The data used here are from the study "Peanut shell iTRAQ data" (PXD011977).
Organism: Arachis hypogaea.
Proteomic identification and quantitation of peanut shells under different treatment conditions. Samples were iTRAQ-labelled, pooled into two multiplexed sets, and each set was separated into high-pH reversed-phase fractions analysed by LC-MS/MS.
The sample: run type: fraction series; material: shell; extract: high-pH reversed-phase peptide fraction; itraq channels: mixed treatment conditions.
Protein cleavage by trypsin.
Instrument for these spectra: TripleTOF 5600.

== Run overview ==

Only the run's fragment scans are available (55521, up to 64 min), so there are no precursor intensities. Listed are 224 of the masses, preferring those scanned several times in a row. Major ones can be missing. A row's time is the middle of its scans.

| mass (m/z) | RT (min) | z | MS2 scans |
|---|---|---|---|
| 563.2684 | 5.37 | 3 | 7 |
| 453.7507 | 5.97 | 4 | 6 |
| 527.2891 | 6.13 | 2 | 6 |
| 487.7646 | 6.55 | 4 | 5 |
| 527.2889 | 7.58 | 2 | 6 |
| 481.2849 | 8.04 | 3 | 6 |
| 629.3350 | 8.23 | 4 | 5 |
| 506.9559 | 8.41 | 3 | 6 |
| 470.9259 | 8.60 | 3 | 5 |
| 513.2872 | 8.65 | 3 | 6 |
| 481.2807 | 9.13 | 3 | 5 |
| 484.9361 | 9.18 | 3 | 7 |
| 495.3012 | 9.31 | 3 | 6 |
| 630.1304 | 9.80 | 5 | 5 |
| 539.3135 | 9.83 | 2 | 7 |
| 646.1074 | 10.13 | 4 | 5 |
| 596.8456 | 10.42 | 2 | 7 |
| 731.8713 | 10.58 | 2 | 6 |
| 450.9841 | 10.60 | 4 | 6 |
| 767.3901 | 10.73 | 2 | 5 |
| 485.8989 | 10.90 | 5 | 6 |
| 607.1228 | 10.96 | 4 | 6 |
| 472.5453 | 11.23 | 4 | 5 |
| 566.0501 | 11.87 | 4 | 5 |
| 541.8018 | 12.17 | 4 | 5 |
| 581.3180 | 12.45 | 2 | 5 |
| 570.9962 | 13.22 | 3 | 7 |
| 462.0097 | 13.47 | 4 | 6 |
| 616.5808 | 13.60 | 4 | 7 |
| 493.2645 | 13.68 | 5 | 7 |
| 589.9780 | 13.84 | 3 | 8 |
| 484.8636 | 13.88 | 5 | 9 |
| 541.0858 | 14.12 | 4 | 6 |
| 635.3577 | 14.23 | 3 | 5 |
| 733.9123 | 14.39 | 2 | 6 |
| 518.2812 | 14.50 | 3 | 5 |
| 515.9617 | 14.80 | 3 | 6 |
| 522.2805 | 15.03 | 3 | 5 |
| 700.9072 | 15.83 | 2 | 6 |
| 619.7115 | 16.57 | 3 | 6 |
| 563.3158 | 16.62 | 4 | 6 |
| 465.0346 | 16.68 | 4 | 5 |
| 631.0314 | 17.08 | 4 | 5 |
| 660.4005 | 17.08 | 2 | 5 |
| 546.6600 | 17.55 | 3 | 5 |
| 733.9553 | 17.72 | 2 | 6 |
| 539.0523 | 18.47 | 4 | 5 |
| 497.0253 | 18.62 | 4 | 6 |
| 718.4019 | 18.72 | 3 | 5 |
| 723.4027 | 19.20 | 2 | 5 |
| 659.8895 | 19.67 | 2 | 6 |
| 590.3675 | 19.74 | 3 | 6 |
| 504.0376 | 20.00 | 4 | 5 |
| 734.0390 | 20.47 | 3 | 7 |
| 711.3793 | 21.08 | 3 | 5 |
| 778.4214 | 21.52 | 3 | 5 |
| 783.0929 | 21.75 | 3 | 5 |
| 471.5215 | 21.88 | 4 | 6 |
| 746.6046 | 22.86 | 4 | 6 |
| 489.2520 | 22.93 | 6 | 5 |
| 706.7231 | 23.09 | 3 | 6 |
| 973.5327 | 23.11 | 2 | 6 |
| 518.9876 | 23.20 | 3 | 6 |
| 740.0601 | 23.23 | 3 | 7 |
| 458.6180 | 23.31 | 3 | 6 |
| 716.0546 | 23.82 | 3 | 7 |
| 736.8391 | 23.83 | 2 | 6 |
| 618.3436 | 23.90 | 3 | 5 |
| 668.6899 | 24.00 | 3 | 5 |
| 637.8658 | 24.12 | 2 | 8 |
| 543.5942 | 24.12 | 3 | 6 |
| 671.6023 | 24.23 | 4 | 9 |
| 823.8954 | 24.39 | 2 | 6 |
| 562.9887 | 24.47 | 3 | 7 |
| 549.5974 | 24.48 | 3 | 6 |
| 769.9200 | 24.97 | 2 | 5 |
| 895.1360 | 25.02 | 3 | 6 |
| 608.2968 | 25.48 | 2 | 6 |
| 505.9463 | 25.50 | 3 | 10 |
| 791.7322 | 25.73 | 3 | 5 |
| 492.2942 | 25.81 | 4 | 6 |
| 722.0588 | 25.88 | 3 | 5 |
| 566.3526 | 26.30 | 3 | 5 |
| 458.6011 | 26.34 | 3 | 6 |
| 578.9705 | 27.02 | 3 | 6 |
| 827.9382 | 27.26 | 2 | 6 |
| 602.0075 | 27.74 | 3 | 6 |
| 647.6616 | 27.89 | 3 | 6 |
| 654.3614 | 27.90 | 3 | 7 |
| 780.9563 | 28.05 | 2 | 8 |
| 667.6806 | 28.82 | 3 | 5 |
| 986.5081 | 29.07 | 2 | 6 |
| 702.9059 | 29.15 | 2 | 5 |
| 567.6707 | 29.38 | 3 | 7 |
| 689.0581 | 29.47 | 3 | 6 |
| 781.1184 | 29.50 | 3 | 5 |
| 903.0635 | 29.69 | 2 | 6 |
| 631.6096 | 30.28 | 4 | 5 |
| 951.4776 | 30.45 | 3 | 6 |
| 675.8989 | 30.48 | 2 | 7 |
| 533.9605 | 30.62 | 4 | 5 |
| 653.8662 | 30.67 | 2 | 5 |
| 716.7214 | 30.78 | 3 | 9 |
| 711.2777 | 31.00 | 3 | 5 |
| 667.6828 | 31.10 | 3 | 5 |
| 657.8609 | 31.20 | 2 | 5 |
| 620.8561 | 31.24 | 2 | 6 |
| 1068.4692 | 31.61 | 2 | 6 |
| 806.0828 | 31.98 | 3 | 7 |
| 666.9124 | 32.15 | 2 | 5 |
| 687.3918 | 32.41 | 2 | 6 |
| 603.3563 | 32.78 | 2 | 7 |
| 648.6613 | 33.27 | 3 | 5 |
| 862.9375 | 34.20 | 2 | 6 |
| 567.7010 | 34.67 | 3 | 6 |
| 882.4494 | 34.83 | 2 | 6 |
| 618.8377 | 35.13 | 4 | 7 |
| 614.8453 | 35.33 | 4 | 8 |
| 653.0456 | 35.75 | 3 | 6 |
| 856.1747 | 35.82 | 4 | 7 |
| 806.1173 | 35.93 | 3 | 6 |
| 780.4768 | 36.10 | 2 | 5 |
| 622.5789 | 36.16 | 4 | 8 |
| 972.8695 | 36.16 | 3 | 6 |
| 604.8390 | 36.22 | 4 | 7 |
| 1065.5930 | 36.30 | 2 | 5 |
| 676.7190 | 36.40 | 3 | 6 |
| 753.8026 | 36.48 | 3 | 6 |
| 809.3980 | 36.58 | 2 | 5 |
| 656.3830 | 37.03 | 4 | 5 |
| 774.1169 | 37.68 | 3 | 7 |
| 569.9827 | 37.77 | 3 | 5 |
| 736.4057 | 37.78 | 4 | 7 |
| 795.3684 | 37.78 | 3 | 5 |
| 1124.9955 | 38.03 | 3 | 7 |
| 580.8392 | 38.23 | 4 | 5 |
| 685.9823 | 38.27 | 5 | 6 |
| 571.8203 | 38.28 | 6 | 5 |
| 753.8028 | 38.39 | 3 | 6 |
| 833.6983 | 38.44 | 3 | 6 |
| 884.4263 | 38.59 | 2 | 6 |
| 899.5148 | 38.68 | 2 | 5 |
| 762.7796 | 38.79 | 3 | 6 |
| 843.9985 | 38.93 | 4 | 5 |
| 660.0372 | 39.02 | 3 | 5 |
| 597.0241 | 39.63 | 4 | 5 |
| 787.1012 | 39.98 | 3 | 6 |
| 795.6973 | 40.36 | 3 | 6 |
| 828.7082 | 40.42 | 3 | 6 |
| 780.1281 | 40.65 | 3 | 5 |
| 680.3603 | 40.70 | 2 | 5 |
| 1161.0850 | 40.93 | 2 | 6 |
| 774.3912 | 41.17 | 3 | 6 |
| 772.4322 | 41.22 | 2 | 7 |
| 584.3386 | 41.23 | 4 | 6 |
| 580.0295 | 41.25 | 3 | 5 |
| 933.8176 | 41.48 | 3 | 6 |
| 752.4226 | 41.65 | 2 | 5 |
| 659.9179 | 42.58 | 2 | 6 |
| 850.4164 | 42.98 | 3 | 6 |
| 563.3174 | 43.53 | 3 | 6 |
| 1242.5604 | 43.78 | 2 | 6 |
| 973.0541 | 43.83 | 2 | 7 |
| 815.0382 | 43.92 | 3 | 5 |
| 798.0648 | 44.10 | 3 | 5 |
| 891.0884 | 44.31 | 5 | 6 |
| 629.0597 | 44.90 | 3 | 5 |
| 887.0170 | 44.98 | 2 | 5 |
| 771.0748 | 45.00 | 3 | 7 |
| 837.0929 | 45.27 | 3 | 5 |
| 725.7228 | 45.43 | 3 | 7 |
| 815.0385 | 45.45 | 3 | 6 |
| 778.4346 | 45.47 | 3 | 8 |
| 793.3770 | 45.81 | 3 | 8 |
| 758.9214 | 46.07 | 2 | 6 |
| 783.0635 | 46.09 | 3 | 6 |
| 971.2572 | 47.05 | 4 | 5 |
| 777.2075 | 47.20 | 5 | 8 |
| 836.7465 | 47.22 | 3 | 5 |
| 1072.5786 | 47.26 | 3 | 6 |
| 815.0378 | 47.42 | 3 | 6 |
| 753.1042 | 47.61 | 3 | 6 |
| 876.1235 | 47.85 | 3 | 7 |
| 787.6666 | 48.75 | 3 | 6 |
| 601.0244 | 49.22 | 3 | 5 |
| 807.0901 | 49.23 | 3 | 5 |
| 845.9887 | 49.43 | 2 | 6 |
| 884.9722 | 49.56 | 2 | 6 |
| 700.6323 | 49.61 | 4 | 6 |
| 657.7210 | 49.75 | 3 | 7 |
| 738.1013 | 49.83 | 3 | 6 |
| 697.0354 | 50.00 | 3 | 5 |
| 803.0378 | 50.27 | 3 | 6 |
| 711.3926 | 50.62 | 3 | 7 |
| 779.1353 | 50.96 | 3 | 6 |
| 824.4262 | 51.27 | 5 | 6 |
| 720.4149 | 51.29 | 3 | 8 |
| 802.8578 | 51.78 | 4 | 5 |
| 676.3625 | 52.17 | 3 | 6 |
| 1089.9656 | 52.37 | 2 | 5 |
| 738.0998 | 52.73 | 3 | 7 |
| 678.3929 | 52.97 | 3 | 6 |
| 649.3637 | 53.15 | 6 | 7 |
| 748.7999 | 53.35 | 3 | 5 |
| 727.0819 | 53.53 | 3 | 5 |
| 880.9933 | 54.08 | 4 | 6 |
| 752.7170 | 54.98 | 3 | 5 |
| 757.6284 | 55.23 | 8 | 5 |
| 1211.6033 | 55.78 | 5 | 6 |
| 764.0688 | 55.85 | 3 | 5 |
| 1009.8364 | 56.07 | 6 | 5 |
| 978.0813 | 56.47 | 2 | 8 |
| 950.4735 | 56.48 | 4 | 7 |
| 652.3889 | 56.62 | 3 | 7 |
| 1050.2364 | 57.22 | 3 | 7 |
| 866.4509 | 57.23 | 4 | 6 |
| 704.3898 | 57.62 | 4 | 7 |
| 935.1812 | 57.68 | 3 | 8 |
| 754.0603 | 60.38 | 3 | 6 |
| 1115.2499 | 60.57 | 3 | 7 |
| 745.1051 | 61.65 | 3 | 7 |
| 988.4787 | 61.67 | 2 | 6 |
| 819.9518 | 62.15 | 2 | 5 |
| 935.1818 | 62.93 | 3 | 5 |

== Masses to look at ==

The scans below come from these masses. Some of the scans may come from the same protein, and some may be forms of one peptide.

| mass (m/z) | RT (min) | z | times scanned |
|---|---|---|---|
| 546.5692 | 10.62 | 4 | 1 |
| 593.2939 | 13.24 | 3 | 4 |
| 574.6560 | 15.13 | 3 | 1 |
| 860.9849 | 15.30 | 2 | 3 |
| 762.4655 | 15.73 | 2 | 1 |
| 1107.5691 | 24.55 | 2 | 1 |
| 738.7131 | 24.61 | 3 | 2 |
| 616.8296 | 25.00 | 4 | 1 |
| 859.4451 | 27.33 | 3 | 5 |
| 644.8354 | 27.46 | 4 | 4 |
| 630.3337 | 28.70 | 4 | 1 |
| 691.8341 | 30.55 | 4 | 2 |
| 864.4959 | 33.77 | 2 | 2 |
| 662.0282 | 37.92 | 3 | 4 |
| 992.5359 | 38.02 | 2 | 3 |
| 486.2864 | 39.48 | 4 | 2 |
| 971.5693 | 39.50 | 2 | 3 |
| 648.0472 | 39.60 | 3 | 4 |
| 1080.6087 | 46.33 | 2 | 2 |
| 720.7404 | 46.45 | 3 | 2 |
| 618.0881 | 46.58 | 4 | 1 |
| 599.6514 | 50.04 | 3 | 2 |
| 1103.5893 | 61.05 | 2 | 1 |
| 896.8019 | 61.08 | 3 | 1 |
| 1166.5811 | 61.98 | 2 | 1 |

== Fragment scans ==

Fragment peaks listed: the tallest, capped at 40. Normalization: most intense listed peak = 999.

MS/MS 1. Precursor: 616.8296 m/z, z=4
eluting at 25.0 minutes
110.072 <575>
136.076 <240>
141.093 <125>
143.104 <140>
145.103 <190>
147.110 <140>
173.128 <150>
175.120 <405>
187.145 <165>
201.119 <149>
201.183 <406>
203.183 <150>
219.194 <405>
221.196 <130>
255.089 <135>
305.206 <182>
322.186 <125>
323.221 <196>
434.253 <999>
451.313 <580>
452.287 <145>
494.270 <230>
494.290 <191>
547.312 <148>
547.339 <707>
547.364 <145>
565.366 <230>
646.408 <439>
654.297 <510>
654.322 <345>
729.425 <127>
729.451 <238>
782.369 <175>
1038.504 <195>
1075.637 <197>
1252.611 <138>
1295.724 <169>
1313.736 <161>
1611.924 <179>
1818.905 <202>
Suggested sequence: [+304.2054]-ELVTLSGAHTIGQAQC[+57.0215]TAFR
P(correct): 0.99
Peaks accounted for: {"imm H": 110.072, "y1": 175.120, "y2": 322.186, "b1": 434.253, "y4": 494.270, "b2": 547.339, "b3": 646.408, "y5": 654.297, "b4-H2O": 729.451, "y6": 782.369, "b8": 1075.637, "y11": 1252.611, "b10-H2O": 1295.724, "b10": 1313.736, "b13": 1611.924, "y17": 1818.905}

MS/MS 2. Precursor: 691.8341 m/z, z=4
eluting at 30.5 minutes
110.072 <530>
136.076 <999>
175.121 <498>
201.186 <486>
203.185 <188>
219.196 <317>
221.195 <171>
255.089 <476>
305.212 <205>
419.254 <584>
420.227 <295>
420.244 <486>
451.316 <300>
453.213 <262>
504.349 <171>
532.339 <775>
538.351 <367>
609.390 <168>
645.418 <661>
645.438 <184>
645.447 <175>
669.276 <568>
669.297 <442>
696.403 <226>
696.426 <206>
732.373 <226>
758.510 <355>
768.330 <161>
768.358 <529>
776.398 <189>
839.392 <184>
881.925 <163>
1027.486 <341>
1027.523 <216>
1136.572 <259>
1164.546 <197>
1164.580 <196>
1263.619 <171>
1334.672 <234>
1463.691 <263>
Suggested sequence: [+304.2054]-DLQNN[+0.9840]HHVAEIADYAVSEYN[+0.9840]R
P(correct): 0.45
Other contenders: [+304.2054]-DLQN[+0.9840]NHHVAEIADYAVSEYN[+0.9840]R (0.45)
Peaks accounted for (best match): {"imm H": 110.072, "imm Y": 136.076, "y1": 175.121, "tag ion": 305.212, "b1": 420.244, "y3": 453.213, "y5": 669.276, "b10++": 732.373, "y6": 768.358, "y7": 839.392, "b13++": 881.925, "b6": 1027.523, "y20-NH3++": 1164.546, "b7": 1164.580, "b8": 1263.619, "b9": 1334.672, "b10": 1463.691}

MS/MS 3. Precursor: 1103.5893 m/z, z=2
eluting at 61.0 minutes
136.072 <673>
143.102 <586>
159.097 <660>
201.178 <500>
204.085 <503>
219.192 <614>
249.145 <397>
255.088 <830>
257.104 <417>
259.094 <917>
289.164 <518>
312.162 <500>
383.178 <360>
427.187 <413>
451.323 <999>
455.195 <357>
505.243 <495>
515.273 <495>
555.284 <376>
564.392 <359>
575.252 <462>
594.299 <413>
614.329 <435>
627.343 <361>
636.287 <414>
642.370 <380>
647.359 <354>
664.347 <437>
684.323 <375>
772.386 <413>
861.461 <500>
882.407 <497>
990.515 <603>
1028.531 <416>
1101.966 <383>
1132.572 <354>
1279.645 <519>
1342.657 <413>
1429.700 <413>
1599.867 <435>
Suggested sequence: unidentified

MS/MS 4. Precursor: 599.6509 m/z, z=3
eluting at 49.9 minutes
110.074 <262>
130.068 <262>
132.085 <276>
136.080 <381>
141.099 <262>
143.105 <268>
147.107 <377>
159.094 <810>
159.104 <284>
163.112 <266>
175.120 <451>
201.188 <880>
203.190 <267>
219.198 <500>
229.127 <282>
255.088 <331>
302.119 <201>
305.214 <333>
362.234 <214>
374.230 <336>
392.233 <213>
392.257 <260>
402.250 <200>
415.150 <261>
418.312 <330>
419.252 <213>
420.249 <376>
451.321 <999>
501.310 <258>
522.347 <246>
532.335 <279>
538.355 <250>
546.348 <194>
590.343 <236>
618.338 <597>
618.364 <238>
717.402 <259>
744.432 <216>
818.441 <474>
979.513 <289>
Suggested sequence: [+304.2054]-SPEVFDWMVNIR
P(correct): 0.99
Peaks accounted for: {"imm W": 159.094, "y1": 175.120, "tag ion": 305.214, "y3": 402.250, "y4": 501.310, "a3": 590.343, "b3": 618.338, "b4": 717.402, "y6": 818.441, "b6": 979.513}

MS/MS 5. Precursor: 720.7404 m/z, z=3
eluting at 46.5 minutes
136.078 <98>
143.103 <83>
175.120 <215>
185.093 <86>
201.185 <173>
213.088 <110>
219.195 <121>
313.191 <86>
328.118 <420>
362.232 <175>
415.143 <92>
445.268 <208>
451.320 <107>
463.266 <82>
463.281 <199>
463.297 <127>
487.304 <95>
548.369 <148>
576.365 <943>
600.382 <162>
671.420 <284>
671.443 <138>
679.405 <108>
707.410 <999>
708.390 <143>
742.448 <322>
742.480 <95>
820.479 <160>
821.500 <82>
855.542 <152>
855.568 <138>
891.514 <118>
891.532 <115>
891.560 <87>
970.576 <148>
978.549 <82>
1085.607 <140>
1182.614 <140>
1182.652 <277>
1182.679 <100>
Suggested sequence: [+304.2054]-GTLMIASPDDLAAIQALR
P(correct): 0.99
Peaks accounted for: {"y1": 175.120, "int. SP": 185.093, "int. PD": 213.088, "b1": 362.232, "b2-H2O": 445.268, "b2": 463.281, "y4": 487.304, "a3": 548.369, "b3": 576.365, "y5": 600.382, "y6": 671.420, "b4": 707.410, "y7": 742.448, "b5": 820.479, "y8": 855.542, "b6": 891.532, "y9": 970.576, "b7": 978.549, "y10": 1085.607, "y11": 1182.652}

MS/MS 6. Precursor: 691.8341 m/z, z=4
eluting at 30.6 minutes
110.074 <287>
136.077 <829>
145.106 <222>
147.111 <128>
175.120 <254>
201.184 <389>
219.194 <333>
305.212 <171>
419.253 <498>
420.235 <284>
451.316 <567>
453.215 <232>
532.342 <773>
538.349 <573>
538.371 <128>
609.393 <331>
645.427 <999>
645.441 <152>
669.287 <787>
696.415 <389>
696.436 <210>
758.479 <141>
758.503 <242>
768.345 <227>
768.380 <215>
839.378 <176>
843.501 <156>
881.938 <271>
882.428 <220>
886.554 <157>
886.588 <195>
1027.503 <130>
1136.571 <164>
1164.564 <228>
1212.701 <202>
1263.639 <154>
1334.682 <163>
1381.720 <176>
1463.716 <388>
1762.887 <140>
Suggested sequence: [+304.2054]-DLQNN[+0.9840]HHVAEIADYAVSEYN[+0.9840]R
P(correct): 0.50
Other contenders: [+304.2054]-DLQN[+0.9840]NHHVAEIADYAVSEYN[+0.9840]R (0.45)
Peaks accounted for (best match): {"imm H": 110.074, "imm Y": 136.077, "y1": 175.120, "tag ion": 305.212, "b1": 420.235, "y3": 453.215, "y5": 669.287, "y6": 768.345, "y7": 839.378, "b13++": 881.938, "b6": 1027.503, "a7": 1136.571, "b7": 1164.564, "b8": 1263.639, "b9": 1334.682, "b10": 1463.716, "b13": 1762.887}

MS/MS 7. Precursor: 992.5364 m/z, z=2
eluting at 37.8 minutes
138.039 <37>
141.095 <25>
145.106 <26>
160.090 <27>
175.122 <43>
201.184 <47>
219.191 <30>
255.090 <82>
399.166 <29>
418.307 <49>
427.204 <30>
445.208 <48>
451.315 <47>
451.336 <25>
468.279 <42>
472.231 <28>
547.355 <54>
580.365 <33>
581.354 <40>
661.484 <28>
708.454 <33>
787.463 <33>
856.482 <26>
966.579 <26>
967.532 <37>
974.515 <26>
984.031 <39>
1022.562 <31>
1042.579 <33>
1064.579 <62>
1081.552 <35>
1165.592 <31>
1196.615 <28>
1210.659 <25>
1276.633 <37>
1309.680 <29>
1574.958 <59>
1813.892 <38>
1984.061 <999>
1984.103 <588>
Suggested sequence: [+304.2054]-LEQLDDEEHILGIR
P(correct): 0.90
Peaks accounted for: {"y1": 175.122, "y6": 708.454, "precursor-NH3++": 984.031, "y9": 1081.552, "b8": 1276.633, "y11": 1309.680, "precursor": 1984.061}

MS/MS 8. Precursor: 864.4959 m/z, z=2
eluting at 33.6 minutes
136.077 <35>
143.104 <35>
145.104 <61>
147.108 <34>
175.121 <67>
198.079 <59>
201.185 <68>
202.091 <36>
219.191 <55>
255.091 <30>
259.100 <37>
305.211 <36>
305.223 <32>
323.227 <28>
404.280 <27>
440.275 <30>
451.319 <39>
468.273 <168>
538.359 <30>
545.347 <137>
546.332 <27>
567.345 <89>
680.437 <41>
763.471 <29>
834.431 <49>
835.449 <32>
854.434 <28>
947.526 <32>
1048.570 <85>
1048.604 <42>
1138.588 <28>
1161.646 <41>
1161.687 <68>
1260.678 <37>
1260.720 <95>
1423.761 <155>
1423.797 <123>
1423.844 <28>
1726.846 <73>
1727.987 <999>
Suggested sequence: [+304.2054]-YVITLSSDGSILR
P(correct): 0.99
Peaks accounted for: {"imm Y": 136.077, "y1": 175.121, "tag ion": 305.211, "a1": 440.275, "b1": 468.273, "y5": 545.347, "b2": 567.345, "b3": 680.437, "b4-H2O": 763.471, "y8": 834.431, "y9": 947.526, "y10": 1048.570, "y11": 1161.646, "y12": 1260.720, "precursor": 1727.987}

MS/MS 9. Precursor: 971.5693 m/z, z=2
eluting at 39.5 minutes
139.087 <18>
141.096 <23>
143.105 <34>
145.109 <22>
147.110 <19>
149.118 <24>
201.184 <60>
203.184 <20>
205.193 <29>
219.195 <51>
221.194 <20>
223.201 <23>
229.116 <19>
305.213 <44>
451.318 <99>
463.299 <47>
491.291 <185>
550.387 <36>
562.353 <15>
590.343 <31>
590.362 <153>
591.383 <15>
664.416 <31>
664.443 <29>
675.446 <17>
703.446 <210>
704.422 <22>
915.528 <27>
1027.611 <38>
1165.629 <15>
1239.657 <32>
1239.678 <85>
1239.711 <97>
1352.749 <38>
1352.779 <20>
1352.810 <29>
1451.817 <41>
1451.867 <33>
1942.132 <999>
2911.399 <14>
Suggested sequence: [+304.2054]-WVLPDSYLNVK[+304.2054]
P(correct): 0.99
Peaks accounted for: {"tag ion": 305.213, "y1": 451.318, "a1": 463.299, "b1": 491.291, "y2": 550.387, "b2": 590.362, "a3": 675.446, "b3": 703.446, "b5": 915.528, "y6": 1027.611, "b7": 1165.629, "y8": 1239.678, "y9": 1352.779, "precursor": 1942.132}

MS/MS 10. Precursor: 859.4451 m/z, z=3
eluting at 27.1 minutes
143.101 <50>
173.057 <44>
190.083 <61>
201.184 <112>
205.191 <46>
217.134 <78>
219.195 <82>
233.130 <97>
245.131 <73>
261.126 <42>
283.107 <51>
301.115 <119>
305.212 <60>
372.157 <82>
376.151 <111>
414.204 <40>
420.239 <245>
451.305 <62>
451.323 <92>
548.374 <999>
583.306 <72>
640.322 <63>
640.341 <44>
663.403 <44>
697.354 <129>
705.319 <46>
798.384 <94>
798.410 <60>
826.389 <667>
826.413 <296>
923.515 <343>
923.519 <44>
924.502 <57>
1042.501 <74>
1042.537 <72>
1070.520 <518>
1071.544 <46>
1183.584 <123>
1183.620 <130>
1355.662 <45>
Suggested sequence: [+304.2054]-DYGGEPFIDGQAVPYDPK[+304.2054]
P(correct): 0.99
Peaks accounted for: {"int. DG": 173.057, "int. PF-CO": 217.134, "int. PY-CO": 233.130, "int. PF": 245.131, "int. PY": 261.126, "int. DGQ": 301.115, "tag ion": 305.212, "int. PYD": 376.151, "b1": 420.239, "y1": 451.323, "y2": 548.374, "b2": 583.306, "b3": 640.322, "y3": 663.403, "b4": 697.354, "b5": 826.389, "y5": 923.515, "b7": 1070.520, "b8": 1183.584, "b10": 1355.662}

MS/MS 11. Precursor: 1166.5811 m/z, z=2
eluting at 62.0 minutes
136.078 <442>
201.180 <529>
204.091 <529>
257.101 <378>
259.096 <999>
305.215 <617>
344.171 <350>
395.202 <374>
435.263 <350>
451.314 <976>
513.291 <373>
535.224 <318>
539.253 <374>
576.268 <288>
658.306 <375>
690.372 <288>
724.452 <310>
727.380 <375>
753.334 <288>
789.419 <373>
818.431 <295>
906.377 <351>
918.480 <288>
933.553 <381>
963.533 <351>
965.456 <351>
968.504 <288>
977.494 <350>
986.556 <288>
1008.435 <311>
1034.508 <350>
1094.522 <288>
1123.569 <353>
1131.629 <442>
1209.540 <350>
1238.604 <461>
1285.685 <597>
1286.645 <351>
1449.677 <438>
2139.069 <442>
Suggested sequence: unidentified

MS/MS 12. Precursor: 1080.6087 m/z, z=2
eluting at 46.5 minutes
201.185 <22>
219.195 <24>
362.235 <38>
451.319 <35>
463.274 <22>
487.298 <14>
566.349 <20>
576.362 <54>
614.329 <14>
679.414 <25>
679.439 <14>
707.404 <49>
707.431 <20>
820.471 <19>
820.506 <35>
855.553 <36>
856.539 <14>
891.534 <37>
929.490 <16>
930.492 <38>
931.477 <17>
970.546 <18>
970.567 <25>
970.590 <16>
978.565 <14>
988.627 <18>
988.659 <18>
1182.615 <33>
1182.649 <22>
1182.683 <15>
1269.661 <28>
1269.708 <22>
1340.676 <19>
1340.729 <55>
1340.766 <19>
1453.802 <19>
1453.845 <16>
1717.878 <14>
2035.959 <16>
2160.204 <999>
The same neutral mass as scan 5, at another charge and at about the same time. The peaks in common include that scan's b3, b4, b6, b7, y4, y8, y9 and y11.
Suggested sequence: [+304.2054]-GTLMIASPDDLAAIQALR
P(correct): 0.99
Peaks accounted for: {"b1": 362.235, "b2": 463.274, "y4": 487.298, "b3": 576.362, "a4": 679.414, "b4": 707.404, "b5": 820.506, "y8": 855.553, "b6": 891.534, "y9": 970.567, "b7": 978.565, "y11": 1182.649, "y12": 1269.661, "y13": 1340.729, "y14": 1453.802, "precursor": 2160.204}

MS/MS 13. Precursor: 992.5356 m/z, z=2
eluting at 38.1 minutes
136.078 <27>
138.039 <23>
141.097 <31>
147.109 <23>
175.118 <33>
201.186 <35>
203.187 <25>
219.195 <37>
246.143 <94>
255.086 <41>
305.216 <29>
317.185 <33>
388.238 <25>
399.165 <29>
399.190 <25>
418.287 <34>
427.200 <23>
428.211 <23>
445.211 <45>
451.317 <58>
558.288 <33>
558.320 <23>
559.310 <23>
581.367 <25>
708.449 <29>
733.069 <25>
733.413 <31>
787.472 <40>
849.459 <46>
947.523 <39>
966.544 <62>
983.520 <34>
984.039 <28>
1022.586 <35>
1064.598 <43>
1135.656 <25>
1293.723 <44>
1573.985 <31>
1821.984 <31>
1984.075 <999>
Suggested sequence: [+304.2054]-LEQLDDEEHILGIR
P(correct): 0.60
Peaks accounted for: {"y1": 175.118, "y6": 708.449, "y8": 966.544, "precursor-H2O++": 983.520, "precursor-NH3++": 984.039, "precursor": 1984.075}

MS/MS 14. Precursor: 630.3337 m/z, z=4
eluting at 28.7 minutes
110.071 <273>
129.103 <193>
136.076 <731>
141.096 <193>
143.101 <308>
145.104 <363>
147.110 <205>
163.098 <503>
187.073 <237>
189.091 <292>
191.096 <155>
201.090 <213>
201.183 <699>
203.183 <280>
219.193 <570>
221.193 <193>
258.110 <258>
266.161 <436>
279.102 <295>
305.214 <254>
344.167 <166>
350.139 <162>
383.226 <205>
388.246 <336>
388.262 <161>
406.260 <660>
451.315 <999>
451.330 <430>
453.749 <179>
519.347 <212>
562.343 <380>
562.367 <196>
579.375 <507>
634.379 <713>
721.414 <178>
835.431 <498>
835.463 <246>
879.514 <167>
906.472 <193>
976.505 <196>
Suggested sequence: [+304.2054]-TIDSNASEAEGVYNALQK[+304.2054]
P(correct): 0.90
Peaks accounted for: {"imm Y": 136.076, "int. AEG": 258.110, "tag ion": 305.214, "b1": 406.260, "y1": 451.315, "b2": 519.347, "y2-NH3": 562.343, "y2": 579.375, "b3": 634.379, "b4": 721.414, "b5": 835.431, "b6": 906.472, "b7-NH3": 976.505}

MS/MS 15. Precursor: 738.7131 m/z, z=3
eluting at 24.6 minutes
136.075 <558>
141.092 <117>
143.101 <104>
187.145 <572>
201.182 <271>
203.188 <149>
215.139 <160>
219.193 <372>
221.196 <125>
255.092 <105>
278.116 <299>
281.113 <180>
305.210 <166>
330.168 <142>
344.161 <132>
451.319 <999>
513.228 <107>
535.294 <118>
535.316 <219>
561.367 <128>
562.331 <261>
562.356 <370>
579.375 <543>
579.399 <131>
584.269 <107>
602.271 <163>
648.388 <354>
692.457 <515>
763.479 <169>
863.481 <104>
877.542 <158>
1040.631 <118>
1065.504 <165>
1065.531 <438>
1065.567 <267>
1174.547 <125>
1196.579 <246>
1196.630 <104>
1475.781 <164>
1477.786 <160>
Against scan 14, this peptide measures about 304.19 Da lighter. Shared peaks include that scan's y1 and y2. Shifted by that mass: that scan's b6 to 602.271.
Suggested sequence: TIDSNASEAEGVYNALQK[+304.2054]
P(correct): 0.90
Peaks accounted for: {"imm Y": 136.075, "a2": 187.145, "b2": 215.139, "b3": 330.168, "y1": 451.319, "b5-H2O": 513.228, "y2-H2O": 561.367, "y2-NH3": 562.356, "y2": 579.375, "b6-H2O": 584.269, "b6": 602.271, "y3": 692.457, "y5": 877.542}

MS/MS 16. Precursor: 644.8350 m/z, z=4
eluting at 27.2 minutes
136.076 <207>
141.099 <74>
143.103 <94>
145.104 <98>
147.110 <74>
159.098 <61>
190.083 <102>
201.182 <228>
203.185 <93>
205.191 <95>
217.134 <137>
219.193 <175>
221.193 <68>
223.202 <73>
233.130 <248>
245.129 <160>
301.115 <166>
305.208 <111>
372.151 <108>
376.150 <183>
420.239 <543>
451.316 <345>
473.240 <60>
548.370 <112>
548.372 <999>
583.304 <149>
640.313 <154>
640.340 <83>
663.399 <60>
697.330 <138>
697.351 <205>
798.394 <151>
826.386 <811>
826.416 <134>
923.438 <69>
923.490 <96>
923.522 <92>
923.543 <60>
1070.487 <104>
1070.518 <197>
Same neutral mass as scan 10, at another charge and at about the same time. Shared peaks include scan 10's b3, b4, b5, b7, y1, y2, y3 and y5.
Suggested sequence: [+304.2054]-DYGGEPFIDGQAVPYDPK[+304.2054]
P(correct): 0.99
Peaks accounted for: {"imm Y": 136.076, "int. PF-CO": 217.134, "int. PF": 245.129, "int. DGQ": 301.115, "int. DGQA": 372.151, "int. PYD": 376.150, "b1": 420.239, "y1": 451.316, "int. PFID": 473.240, "y2": 548.370, "b2": 583.304, "b3": 640.313, "precursor-H2O++++": 640.340, "y3": 663.399, "b4": 697.351, "a5": 798.394, "b5": 826.386, "b6": 923.438, "y5": 923.522, "b7": 1070.518}

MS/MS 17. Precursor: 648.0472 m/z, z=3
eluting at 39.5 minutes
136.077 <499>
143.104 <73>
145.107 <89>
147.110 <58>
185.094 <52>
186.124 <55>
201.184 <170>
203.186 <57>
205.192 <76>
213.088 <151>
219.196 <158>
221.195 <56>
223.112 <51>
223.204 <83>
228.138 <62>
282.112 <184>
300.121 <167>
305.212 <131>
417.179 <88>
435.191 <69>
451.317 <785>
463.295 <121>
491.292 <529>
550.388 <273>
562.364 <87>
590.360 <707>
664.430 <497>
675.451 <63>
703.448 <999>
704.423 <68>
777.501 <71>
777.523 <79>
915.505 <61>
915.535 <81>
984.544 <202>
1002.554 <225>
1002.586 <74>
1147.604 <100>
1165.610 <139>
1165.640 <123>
Same neutral mass as scan 9, at another charge and at about the same time. The peaks in common include scan 9's b1, b2, b3, b5, b7, y1 and y2.
Suggested sequence: [+304.2054]-WVLPDSYLNVK[+304.2054]
P(correct): 0.99
Peaks accounted for: {"imm Y": 136.077, "int. PD": 213.088, "int. PDS": 300.121, "tag ion": 305.212, "y1": 451.317, "a1": 463.295, "b1": 491.292, "y2": 550.388, "a2": 562.364, "b2": 590.360, "y3": 664.430, "a3": 675.451, "b3": 703.448, "y4": 777.523, "b5": 915.535, "b6-H2O": 984.544, "b6": 1002.554, "b7-H2O": 1147.604, "b7": 1165.610}

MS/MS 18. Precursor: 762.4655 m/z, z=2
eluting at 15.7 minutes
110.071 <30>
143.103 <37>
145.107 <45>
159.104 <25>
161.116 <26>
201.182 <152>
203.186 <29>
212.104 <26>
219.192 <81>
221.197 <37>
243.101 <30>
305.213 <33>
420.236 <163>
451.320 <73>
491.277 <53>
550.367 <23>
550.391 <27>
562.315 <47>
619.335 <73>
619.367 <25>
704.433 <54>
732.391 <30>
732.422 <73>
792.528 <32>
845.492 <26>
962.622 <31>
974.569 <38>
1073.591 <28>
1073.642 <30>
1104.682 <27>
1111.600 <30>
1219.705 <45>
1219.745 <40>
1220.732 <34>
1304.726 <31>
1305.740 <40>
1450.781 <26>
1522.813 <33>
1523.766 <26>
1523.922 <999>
Suggested sequence: [+304.2054]-DAAGIIEVK[+304.2054]
P(correct): 0.99
Peaks accounted for: {"tag ion": 305.213, "b1": 420.236, "y1": 451.320, "b2": 491.277, "y2": 550.391, "b3": 562.315, "b4": 619.335, "b5": 732.422, "y6": 962.622, "y8": 1104.682, "precursor": 1523.922}

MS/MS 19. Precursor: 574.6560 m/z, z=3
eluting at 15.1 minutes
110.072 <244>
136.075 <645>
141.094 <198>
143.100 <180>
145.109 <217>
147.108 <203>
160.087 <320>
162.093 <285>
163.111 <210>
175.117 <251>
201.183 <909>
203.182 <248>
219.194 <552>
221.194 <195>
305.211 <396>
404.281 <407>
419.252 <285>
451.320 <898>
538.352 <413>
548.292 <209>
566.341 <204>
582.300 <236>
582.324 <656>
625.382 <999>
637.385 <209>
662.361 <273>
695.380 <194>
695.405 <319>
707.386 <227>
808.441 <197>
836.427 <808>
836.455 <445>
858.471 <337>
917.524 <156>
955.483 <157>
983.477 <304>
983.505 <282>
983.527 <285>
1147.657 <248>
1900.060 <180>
Suggested sequence: [+304.2054]-VSSEEFISSK[+304.2054] isolated at M+1
P(correct): 0.99
Peaks accounted for: {"tag ion": 305.211, "b1": 404.281, "y1": 451.320, "y2": 538.352, "y3": 625.382, "b4": 707.386, "b5": 836.427, "b6": 983.505}

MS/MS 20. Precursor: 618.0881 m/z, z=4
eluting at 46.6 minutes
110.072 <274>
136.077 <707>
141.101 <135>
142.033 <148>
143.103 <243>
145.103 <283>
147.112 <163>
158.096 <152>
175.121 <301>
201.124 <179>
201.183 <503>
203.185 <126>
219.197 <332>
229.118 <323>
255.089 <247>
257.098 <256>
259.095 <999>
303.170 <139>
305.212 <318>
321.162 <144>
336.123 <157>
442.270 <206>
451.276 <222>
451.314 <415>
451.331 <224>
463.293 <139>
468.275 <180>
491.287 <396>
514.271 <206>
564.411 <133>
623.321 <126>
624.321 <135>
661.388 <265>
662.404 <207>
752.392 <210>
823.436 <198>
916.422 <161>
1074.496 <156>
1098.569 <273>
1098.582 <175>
Suggested sequence: [+304.2054]-HYFAFGALVSEELSYK[+304.2054]
P(correct): 0.90
Peaks accounted for: {"imm H": 110.072, "imm Y": 136.077, "b2++": 303.170, "tag ion": 305.212, "b1": 442.270, "y1": 451.314, "b6++": 514.271, "b3": 752.392, "b4": 823.436, "b7": 1098.569}

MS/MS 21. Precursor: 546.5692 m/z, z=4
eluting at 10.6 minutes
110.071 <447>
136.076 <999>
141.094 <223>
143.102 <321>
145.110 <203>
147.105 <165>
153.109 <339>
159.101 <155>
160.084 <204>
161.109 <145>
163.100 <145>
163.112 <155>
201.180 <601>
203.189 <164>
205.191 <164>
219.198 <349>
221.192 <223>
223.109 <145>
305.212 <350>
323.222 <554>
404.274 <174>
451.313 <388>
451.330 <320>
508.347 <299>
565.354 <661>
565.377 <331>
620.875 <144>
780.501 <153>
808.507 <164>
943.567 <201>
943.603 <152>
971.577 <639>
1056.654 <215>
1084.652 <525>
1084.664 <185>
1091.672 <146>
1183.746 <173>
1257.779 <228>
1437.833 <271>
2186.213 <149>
Suggested sequence: [+304.2054]-HRPIYIVGQSYGGK[+304.2054]
P(correct): 0.99
Peaks accounted for: {"imm H": 110.071, "imm Y": 136.076, "tag ion": 305.212, "y1": 451.313, "y2": 508.347, "y3": 565.354, "b8++": 620.875, "b4": 808.507, "b5": 971.577, "a6": 1056.654, "b6": 1084.652, "b7": 1183.746, "b10-H2O": 1437.833}

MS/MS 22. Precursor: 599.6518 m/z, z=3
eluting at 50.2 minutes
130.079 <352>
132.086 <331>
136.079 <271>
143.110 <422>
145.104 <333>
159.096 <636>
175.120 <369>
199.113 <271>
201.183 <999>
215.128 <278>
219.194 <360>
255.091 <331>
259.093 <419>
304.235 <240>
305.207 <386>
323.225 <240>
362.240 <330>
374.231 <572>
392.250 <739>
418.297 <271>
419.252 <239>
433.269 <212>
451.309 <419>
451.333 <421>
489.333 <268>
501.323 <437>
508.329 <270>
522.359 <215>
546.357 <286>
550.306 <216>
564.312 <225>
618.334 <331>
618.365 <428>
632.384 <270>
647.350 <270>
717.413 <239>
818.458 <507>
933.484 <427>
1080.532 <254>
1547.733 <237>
The same precursor as scan 4 and at about the same time. The peaks in common include that scan's b3, b4, y1 and y4.
Suggested sequence: [+304.2054]-SPEVFDWMVNIR
P(correct): 0.90
Peaks accounted for: {"imm W": 159.096, "y1": 175.120, "b1": 392.250, "y4": 501.323, "b3": 618.334, "b4": 717.413, "y7": 933.484, "y8": 1080.532}

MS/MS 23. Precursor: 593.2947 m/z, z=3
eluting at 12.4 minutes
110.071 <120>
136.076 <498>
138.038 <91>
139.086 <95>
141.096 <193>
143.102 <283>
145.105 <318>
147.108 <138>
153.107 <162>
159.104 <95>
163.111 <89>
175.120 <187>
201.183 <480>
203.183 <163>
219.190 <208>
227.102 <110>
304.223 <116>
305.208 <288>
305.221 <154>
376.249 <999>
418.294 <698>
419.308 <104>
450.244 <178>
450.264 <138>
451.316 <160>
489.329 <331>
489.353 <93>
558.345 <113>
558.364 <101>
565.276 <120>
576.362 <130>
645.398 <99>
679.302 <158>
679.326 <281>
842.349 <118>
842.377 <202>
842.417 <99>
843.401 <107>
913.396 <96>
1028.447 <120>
Suggested sequence: [+304.2054]-AISSSN[+0.9840]AYNDQFR
P(correct): 0.90
Peaks accounted for: {"imm Y": 136.076, "y1": 175.120, "b1": 376.249, "y3": 450.244, "b2": 489.329, "b3-H2O": 558.364, "y4": 565.276, "b3": 576.362, "b4-H2O": 645.398, "y5": 679.326, "y6": 842.377, "y8": 1028.447}

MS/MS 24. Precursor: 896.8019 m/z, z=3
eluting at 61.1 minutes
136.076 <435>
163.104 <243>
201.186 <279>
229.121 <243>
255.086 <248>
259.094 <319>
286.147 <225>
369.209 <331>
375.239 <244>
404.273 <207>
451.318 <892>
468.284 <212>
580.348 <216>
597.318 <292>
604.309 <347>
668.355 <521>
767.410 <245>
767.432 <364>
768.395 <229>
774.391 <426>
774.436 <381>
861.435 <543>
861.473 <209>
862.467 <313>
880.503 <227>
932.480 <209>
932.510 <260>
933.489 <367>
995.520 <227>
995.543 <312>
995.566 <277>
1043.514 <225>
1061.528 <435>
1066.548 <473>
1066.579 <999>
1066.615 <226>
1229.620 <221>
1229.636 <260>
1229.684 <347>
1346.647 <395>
Suggested sequence: [+304.2054]-YEAVIDAYLDGLEASGLNDLSR
P(correct): 0.99
Peaks accounted for: {"imm Y": 136.076, "int. ID": 229.121, "y3": 375.239, "b1": 468.284, "b2": 597.318, "y5": 604.309, "b3": 668.355, "b4": 767.432, "y8": 861.435, "b5": 880.503, "y9": 932.480, "b6": 995.543, "y10-H2O": 1043.514, "y10": 1061.528, "b7": 1066.579, "b8": 1229.636, "y13": 1346.647}

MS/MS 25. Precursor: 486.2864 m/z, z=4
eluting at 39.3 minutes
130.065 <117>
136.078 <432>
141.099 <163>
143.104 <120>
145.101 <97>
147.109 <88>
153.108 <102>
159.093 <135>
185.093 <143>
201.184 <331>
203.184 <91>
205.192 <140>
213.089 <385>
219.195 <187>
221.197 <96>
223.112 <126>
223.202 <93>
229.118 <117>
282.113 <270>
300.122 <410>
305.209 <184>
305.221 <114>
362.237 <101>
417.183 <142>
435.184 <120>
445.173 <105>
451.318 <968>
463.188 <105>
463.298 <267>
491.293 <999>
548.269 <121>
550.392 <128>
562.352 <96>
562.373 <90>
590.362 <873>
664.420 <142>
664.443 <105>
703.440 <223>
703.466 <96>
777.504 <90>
Same neutral mass as scan 17, at another charge and at about the same time. The peaks in common include scan 17's b1, b2, b3, y1, y2 and y3.
Suggested sequence: [+304.2054]-WVLPDSYLNVK[+304.2054]
P(correct): 0.99
Peaks accounted for: {"imm Y": 136.078, "imm W": 159.093, "int. PDS": 300.122, "y1": 451.318, "a1": 463.298, "b1": 491.293, "y2": 550.392, "a2": 562.373, "b2": 590.362, "y3": 664.420, "b3": 703.440, "y4": 777.504}

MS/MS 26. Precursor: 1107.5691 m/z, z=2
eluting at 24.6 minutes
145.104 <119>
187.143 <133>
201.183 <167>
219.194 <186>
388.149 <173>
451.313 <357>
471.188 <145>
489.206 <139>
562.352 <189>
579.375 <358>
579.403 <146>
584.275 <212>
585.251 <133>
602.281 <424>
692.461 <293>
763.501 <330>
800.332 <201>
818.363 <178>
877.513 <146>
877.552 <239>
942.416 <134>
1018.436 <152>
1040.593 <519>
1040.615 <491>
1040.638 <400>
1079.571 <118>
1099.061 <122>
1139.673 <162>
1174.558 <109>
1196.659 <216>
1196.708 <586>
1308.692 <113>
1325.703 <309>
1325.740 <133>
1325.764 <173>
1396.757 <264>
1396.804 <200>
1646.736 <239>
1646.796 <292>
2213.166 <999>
The same neutral mass as scan 15, in a different charge state and at about the same time. Shared peaks include that scan's b6, y1, y2, y3 and y5.
Suggested sequence: TIDSNASEAEGVYNALQK[+304.2054]
P(correct): 0.99
Peaks accounted for: {"a2": 187.143, "int. DSNA": 388.149, "y1": 451.313, "y2-NH3": 562.352, "y2": 579.375, "b6-H2O": 584.275, "b6-NH3": 585.251, "b6": 602.281, "y3": 692.461, "y4": 763.501, "b8-H2O": 800.332, "b8": 818.363, "y5": 877.552, "b10": 1018.436, "y6": 1040.615, "precursor-NH3++": 1099.061, "y7": 1139.673, "y8": 1196.708, "y9-NH3": 1308.692, "y9": 1325.740, "y10": 1396.757}

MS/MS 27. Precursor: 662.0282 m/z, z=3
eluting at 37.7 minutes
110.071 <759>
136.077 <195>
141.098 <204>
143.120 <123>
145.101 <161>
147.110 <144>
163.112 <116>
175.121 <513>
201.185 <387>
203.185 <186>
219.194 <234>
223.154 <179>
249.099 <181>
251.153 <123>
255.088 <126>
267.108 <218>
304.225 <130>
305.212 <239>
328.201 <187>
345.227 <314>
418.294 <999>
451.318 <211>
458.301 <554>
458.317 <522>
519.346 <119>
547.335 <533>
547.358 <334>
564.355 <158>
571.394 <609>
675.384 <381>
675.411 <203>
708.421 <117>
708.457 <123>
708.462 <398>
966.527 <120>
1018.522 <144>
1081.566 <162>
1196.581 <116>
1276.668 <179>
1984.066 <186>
The same neutral mass as scan 7, at another charge and at about the same time. The peaks in common include that scan's y1, y6 and y9.
Suggested sequence: [+304.2054]-LEQLDDEEHILGIR
P(correct): 0.99
Peaks accounted for: {"imm H": 110.071, "y1": 175.121, "int. EH-H2O": 249.099, "int. EH": 267.108, "tag ion": 305.212, "y3-NH3": 328.201, "y3": 345.227, "b1": 418.294, "y4": 458.301, "a2": 519.346, "b2": 547.335, "y5": 571.394, "b3": 675.411, "y6": 708.457, "y8": 966.527, "b6": 1018.522, "y9": 1081.566, "y10": 1196.581, "precursor": 1984.066}

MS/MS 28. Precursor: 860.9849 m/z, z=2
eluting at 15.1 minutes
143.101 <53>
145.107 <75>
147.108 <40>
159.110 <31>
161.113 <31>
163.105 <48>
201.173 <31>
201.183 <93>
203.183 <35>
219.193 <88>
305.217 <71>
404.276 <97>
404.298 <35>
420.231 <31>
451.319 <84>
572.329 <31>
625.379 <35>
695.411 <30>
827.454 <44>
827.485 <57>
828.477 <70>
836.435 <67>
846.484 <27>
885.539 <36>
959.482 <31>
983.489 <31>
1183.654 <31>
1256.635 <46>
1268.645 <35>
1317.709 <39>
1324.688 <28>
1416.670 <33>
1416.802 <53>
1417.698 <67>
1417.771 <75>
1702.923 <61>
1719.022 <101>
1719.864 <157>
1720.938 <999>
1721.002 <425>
Suggested sequence: [+304.2054]-VSSEEFISSK[+304.2054]
P(correct): 0.90
Peaks accounted for: {"b1": 404.276, "y1": 451.319, "y3": 625.379, "b5": 836.435, "y5": 885.539, "b6": 983.489, "y9": 1317.709}

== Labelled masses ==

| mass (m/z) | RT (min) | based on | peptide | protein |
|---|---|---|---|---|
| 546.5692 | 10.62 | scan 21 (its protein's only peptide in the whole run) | [+304.2054]-HRPIYIVGQSYGGK[+304.2054] | Serine carboxypeptidase-like (A0A444XE73) (rests on one peptide) |
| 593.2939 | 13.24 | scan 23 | [+304.2054]-AISSSN[+0.9840]AYNDQFR | Uncharacterized protein (A0A445D9V9) |
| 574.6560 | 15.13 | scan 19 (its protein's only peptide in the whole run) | [+304.2054]-VSSEEFISSK[+304.2054] isolated at M+1 | HECT-type E3 ubiquitin transferase (A0A445A868) (rests on one peptide) |
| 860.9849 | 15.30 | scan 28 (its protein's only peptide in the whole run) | [+304.2054]-VSSEEFISSK[+304.2054] | HECT-type E3 ubiquitin transferase (A0A445A868) (rests on one peptide) |
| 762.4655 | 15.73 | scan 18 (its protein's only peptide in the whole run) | [+304.2054]-DAAGIIEVK[+304.2054] | DUF7906 domain-containing protein (A0A445D3H3) (rests on one peptide) |
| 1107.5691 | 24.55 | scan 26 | TIDSNASEAEGVYNALQK[+304.2054] | Uncharacterized protein (A0A445D9V9) |
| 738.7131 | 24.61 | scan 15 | TIDSNASEAEGVYNALQK[+304.2054] | Uncharacterized protein (A0A445D9V9) |
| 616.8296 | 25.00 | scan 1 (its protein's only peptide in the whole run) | [+304.2054]-ELVTLSGAHTIGQAQC[+57.0215]TAFR | PNC1 (rests on one peptide) |
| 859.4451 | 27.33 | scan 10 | [+304.2054]-DYGGEPFIDGQAVPYDPK[+304.2054] | MORF/ORRM1/DAG-like MORF domain-containing protein (A0A444ZBR6) |
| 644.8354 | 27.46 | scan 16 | [+304.2054]-DYGGEPFIDGQAVPYDPK[+304.2054] | MORF/ORRM1/DAG-like MORF domain-containing protein (A0A444ZBR6) |
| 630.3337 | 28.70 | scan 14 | [+304.2054]-TIDSNASEAEGVYNALQK[+304.2054] | Uncharacterized protein (A0A445D9V9) |
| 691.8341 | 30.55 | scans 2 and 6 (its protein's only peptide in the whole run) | [+304.2054]-DLQNN[+0.9840]HHVAEIADYAVSEYN[+0.9840]R (site uncertain) | Cystatin domain-containing protein (A0A444ZCY5) (rests on one peptide) |
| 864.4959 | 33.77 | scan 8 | [+304.2054]-YVITLSSDGSILR | ER membrane protein complex subunit 1 (A0A445B4I2) |
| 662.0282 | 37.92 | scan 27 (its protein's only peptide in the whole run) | [+304.2054]-LEQLDDEEHILGIR | PIP (rests on one peptide) |
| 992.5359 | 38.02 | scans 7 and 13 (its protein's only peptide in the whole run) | [+304.2054]-LEQLDDEEHILGIR | PIP (rests on one peptide) |
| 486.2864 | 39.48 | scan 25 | [+304.2054]-WVLPDSYLNVK[+304.2054] | MORF/ORRM1/DAG-like MORF domain-containing protein (A0A444ZBR6) |
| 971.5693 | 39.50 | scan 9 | [+304.2054]-WVLPDSYLNVK[+304.2054] | MORF/ORRM1/DAG-like MORF domain-containing protein (A0A444ZBR6) |
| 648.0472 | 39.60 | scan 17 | [+304.2054]-WVLPDSYLNVK[+304.2054] | MORF/ORRM1/DAG-like MORF domain-containing protein (A0A444ZBR6) |
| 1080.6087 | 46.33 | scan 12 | [+304.2054]-GTLMIASPDDLAAIQALR | ER membrane protein complex subunit 1 (A0A445B4I2) |
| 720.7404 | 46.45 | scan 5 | [+304.2054]-GTLMIASPDDLAAIQALR | ER membrane protein complex subunit 1 (A0A445B4I2) |
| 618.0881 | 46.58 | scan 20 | [+304.2054]-HYFAFGALVSEELSYK[+304.2054] | MORF/ORRM1/DAG-like MORF domain-containing protein (A0A444ZBR6) |
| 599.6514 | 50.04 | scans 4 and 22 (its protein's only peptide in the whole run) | [+304.2054]-SPEVFDWMVNIR | IAA-amino acid hydrolase ILR1-like (A0A444XCV2) (rests on one peptide) |
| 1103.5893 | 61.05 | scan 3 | unlabelled | - |
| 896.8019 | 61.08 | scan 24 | [+304.2054]-YEAVIDAYLDGLEASGLNDLSR | Uncharacterized protein (A0A445D9V9) |
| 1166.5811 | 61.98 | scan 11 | unlabelled | - |

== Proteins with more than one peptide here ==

- Scans 5, 8 and 12: 2 peptides of ER membrane protein complex subunit 1 (Ahy_A10g048168, A0A445B4I2). These scans cover residues 96-108 and 450-467 of its 981 residues.
- Scans 9, 10, 16, 17, 20 and 25: 3 peptides of MORF/ORRM1/DAG-like MORF domain-containing protein (Ahy_B04g069117, A0A444ZBR6). These scans cover residues 148-163, 172-182 and 185-202 of its 442 residues.
- Scans 14, 15, 23, 24 and 26: 3 peptides of Uncharacterized protein (Ahy_A04g017076, A0A445D9V9). These scans cover residues 120-132, 240-261 and 377-394 of its 436 residues.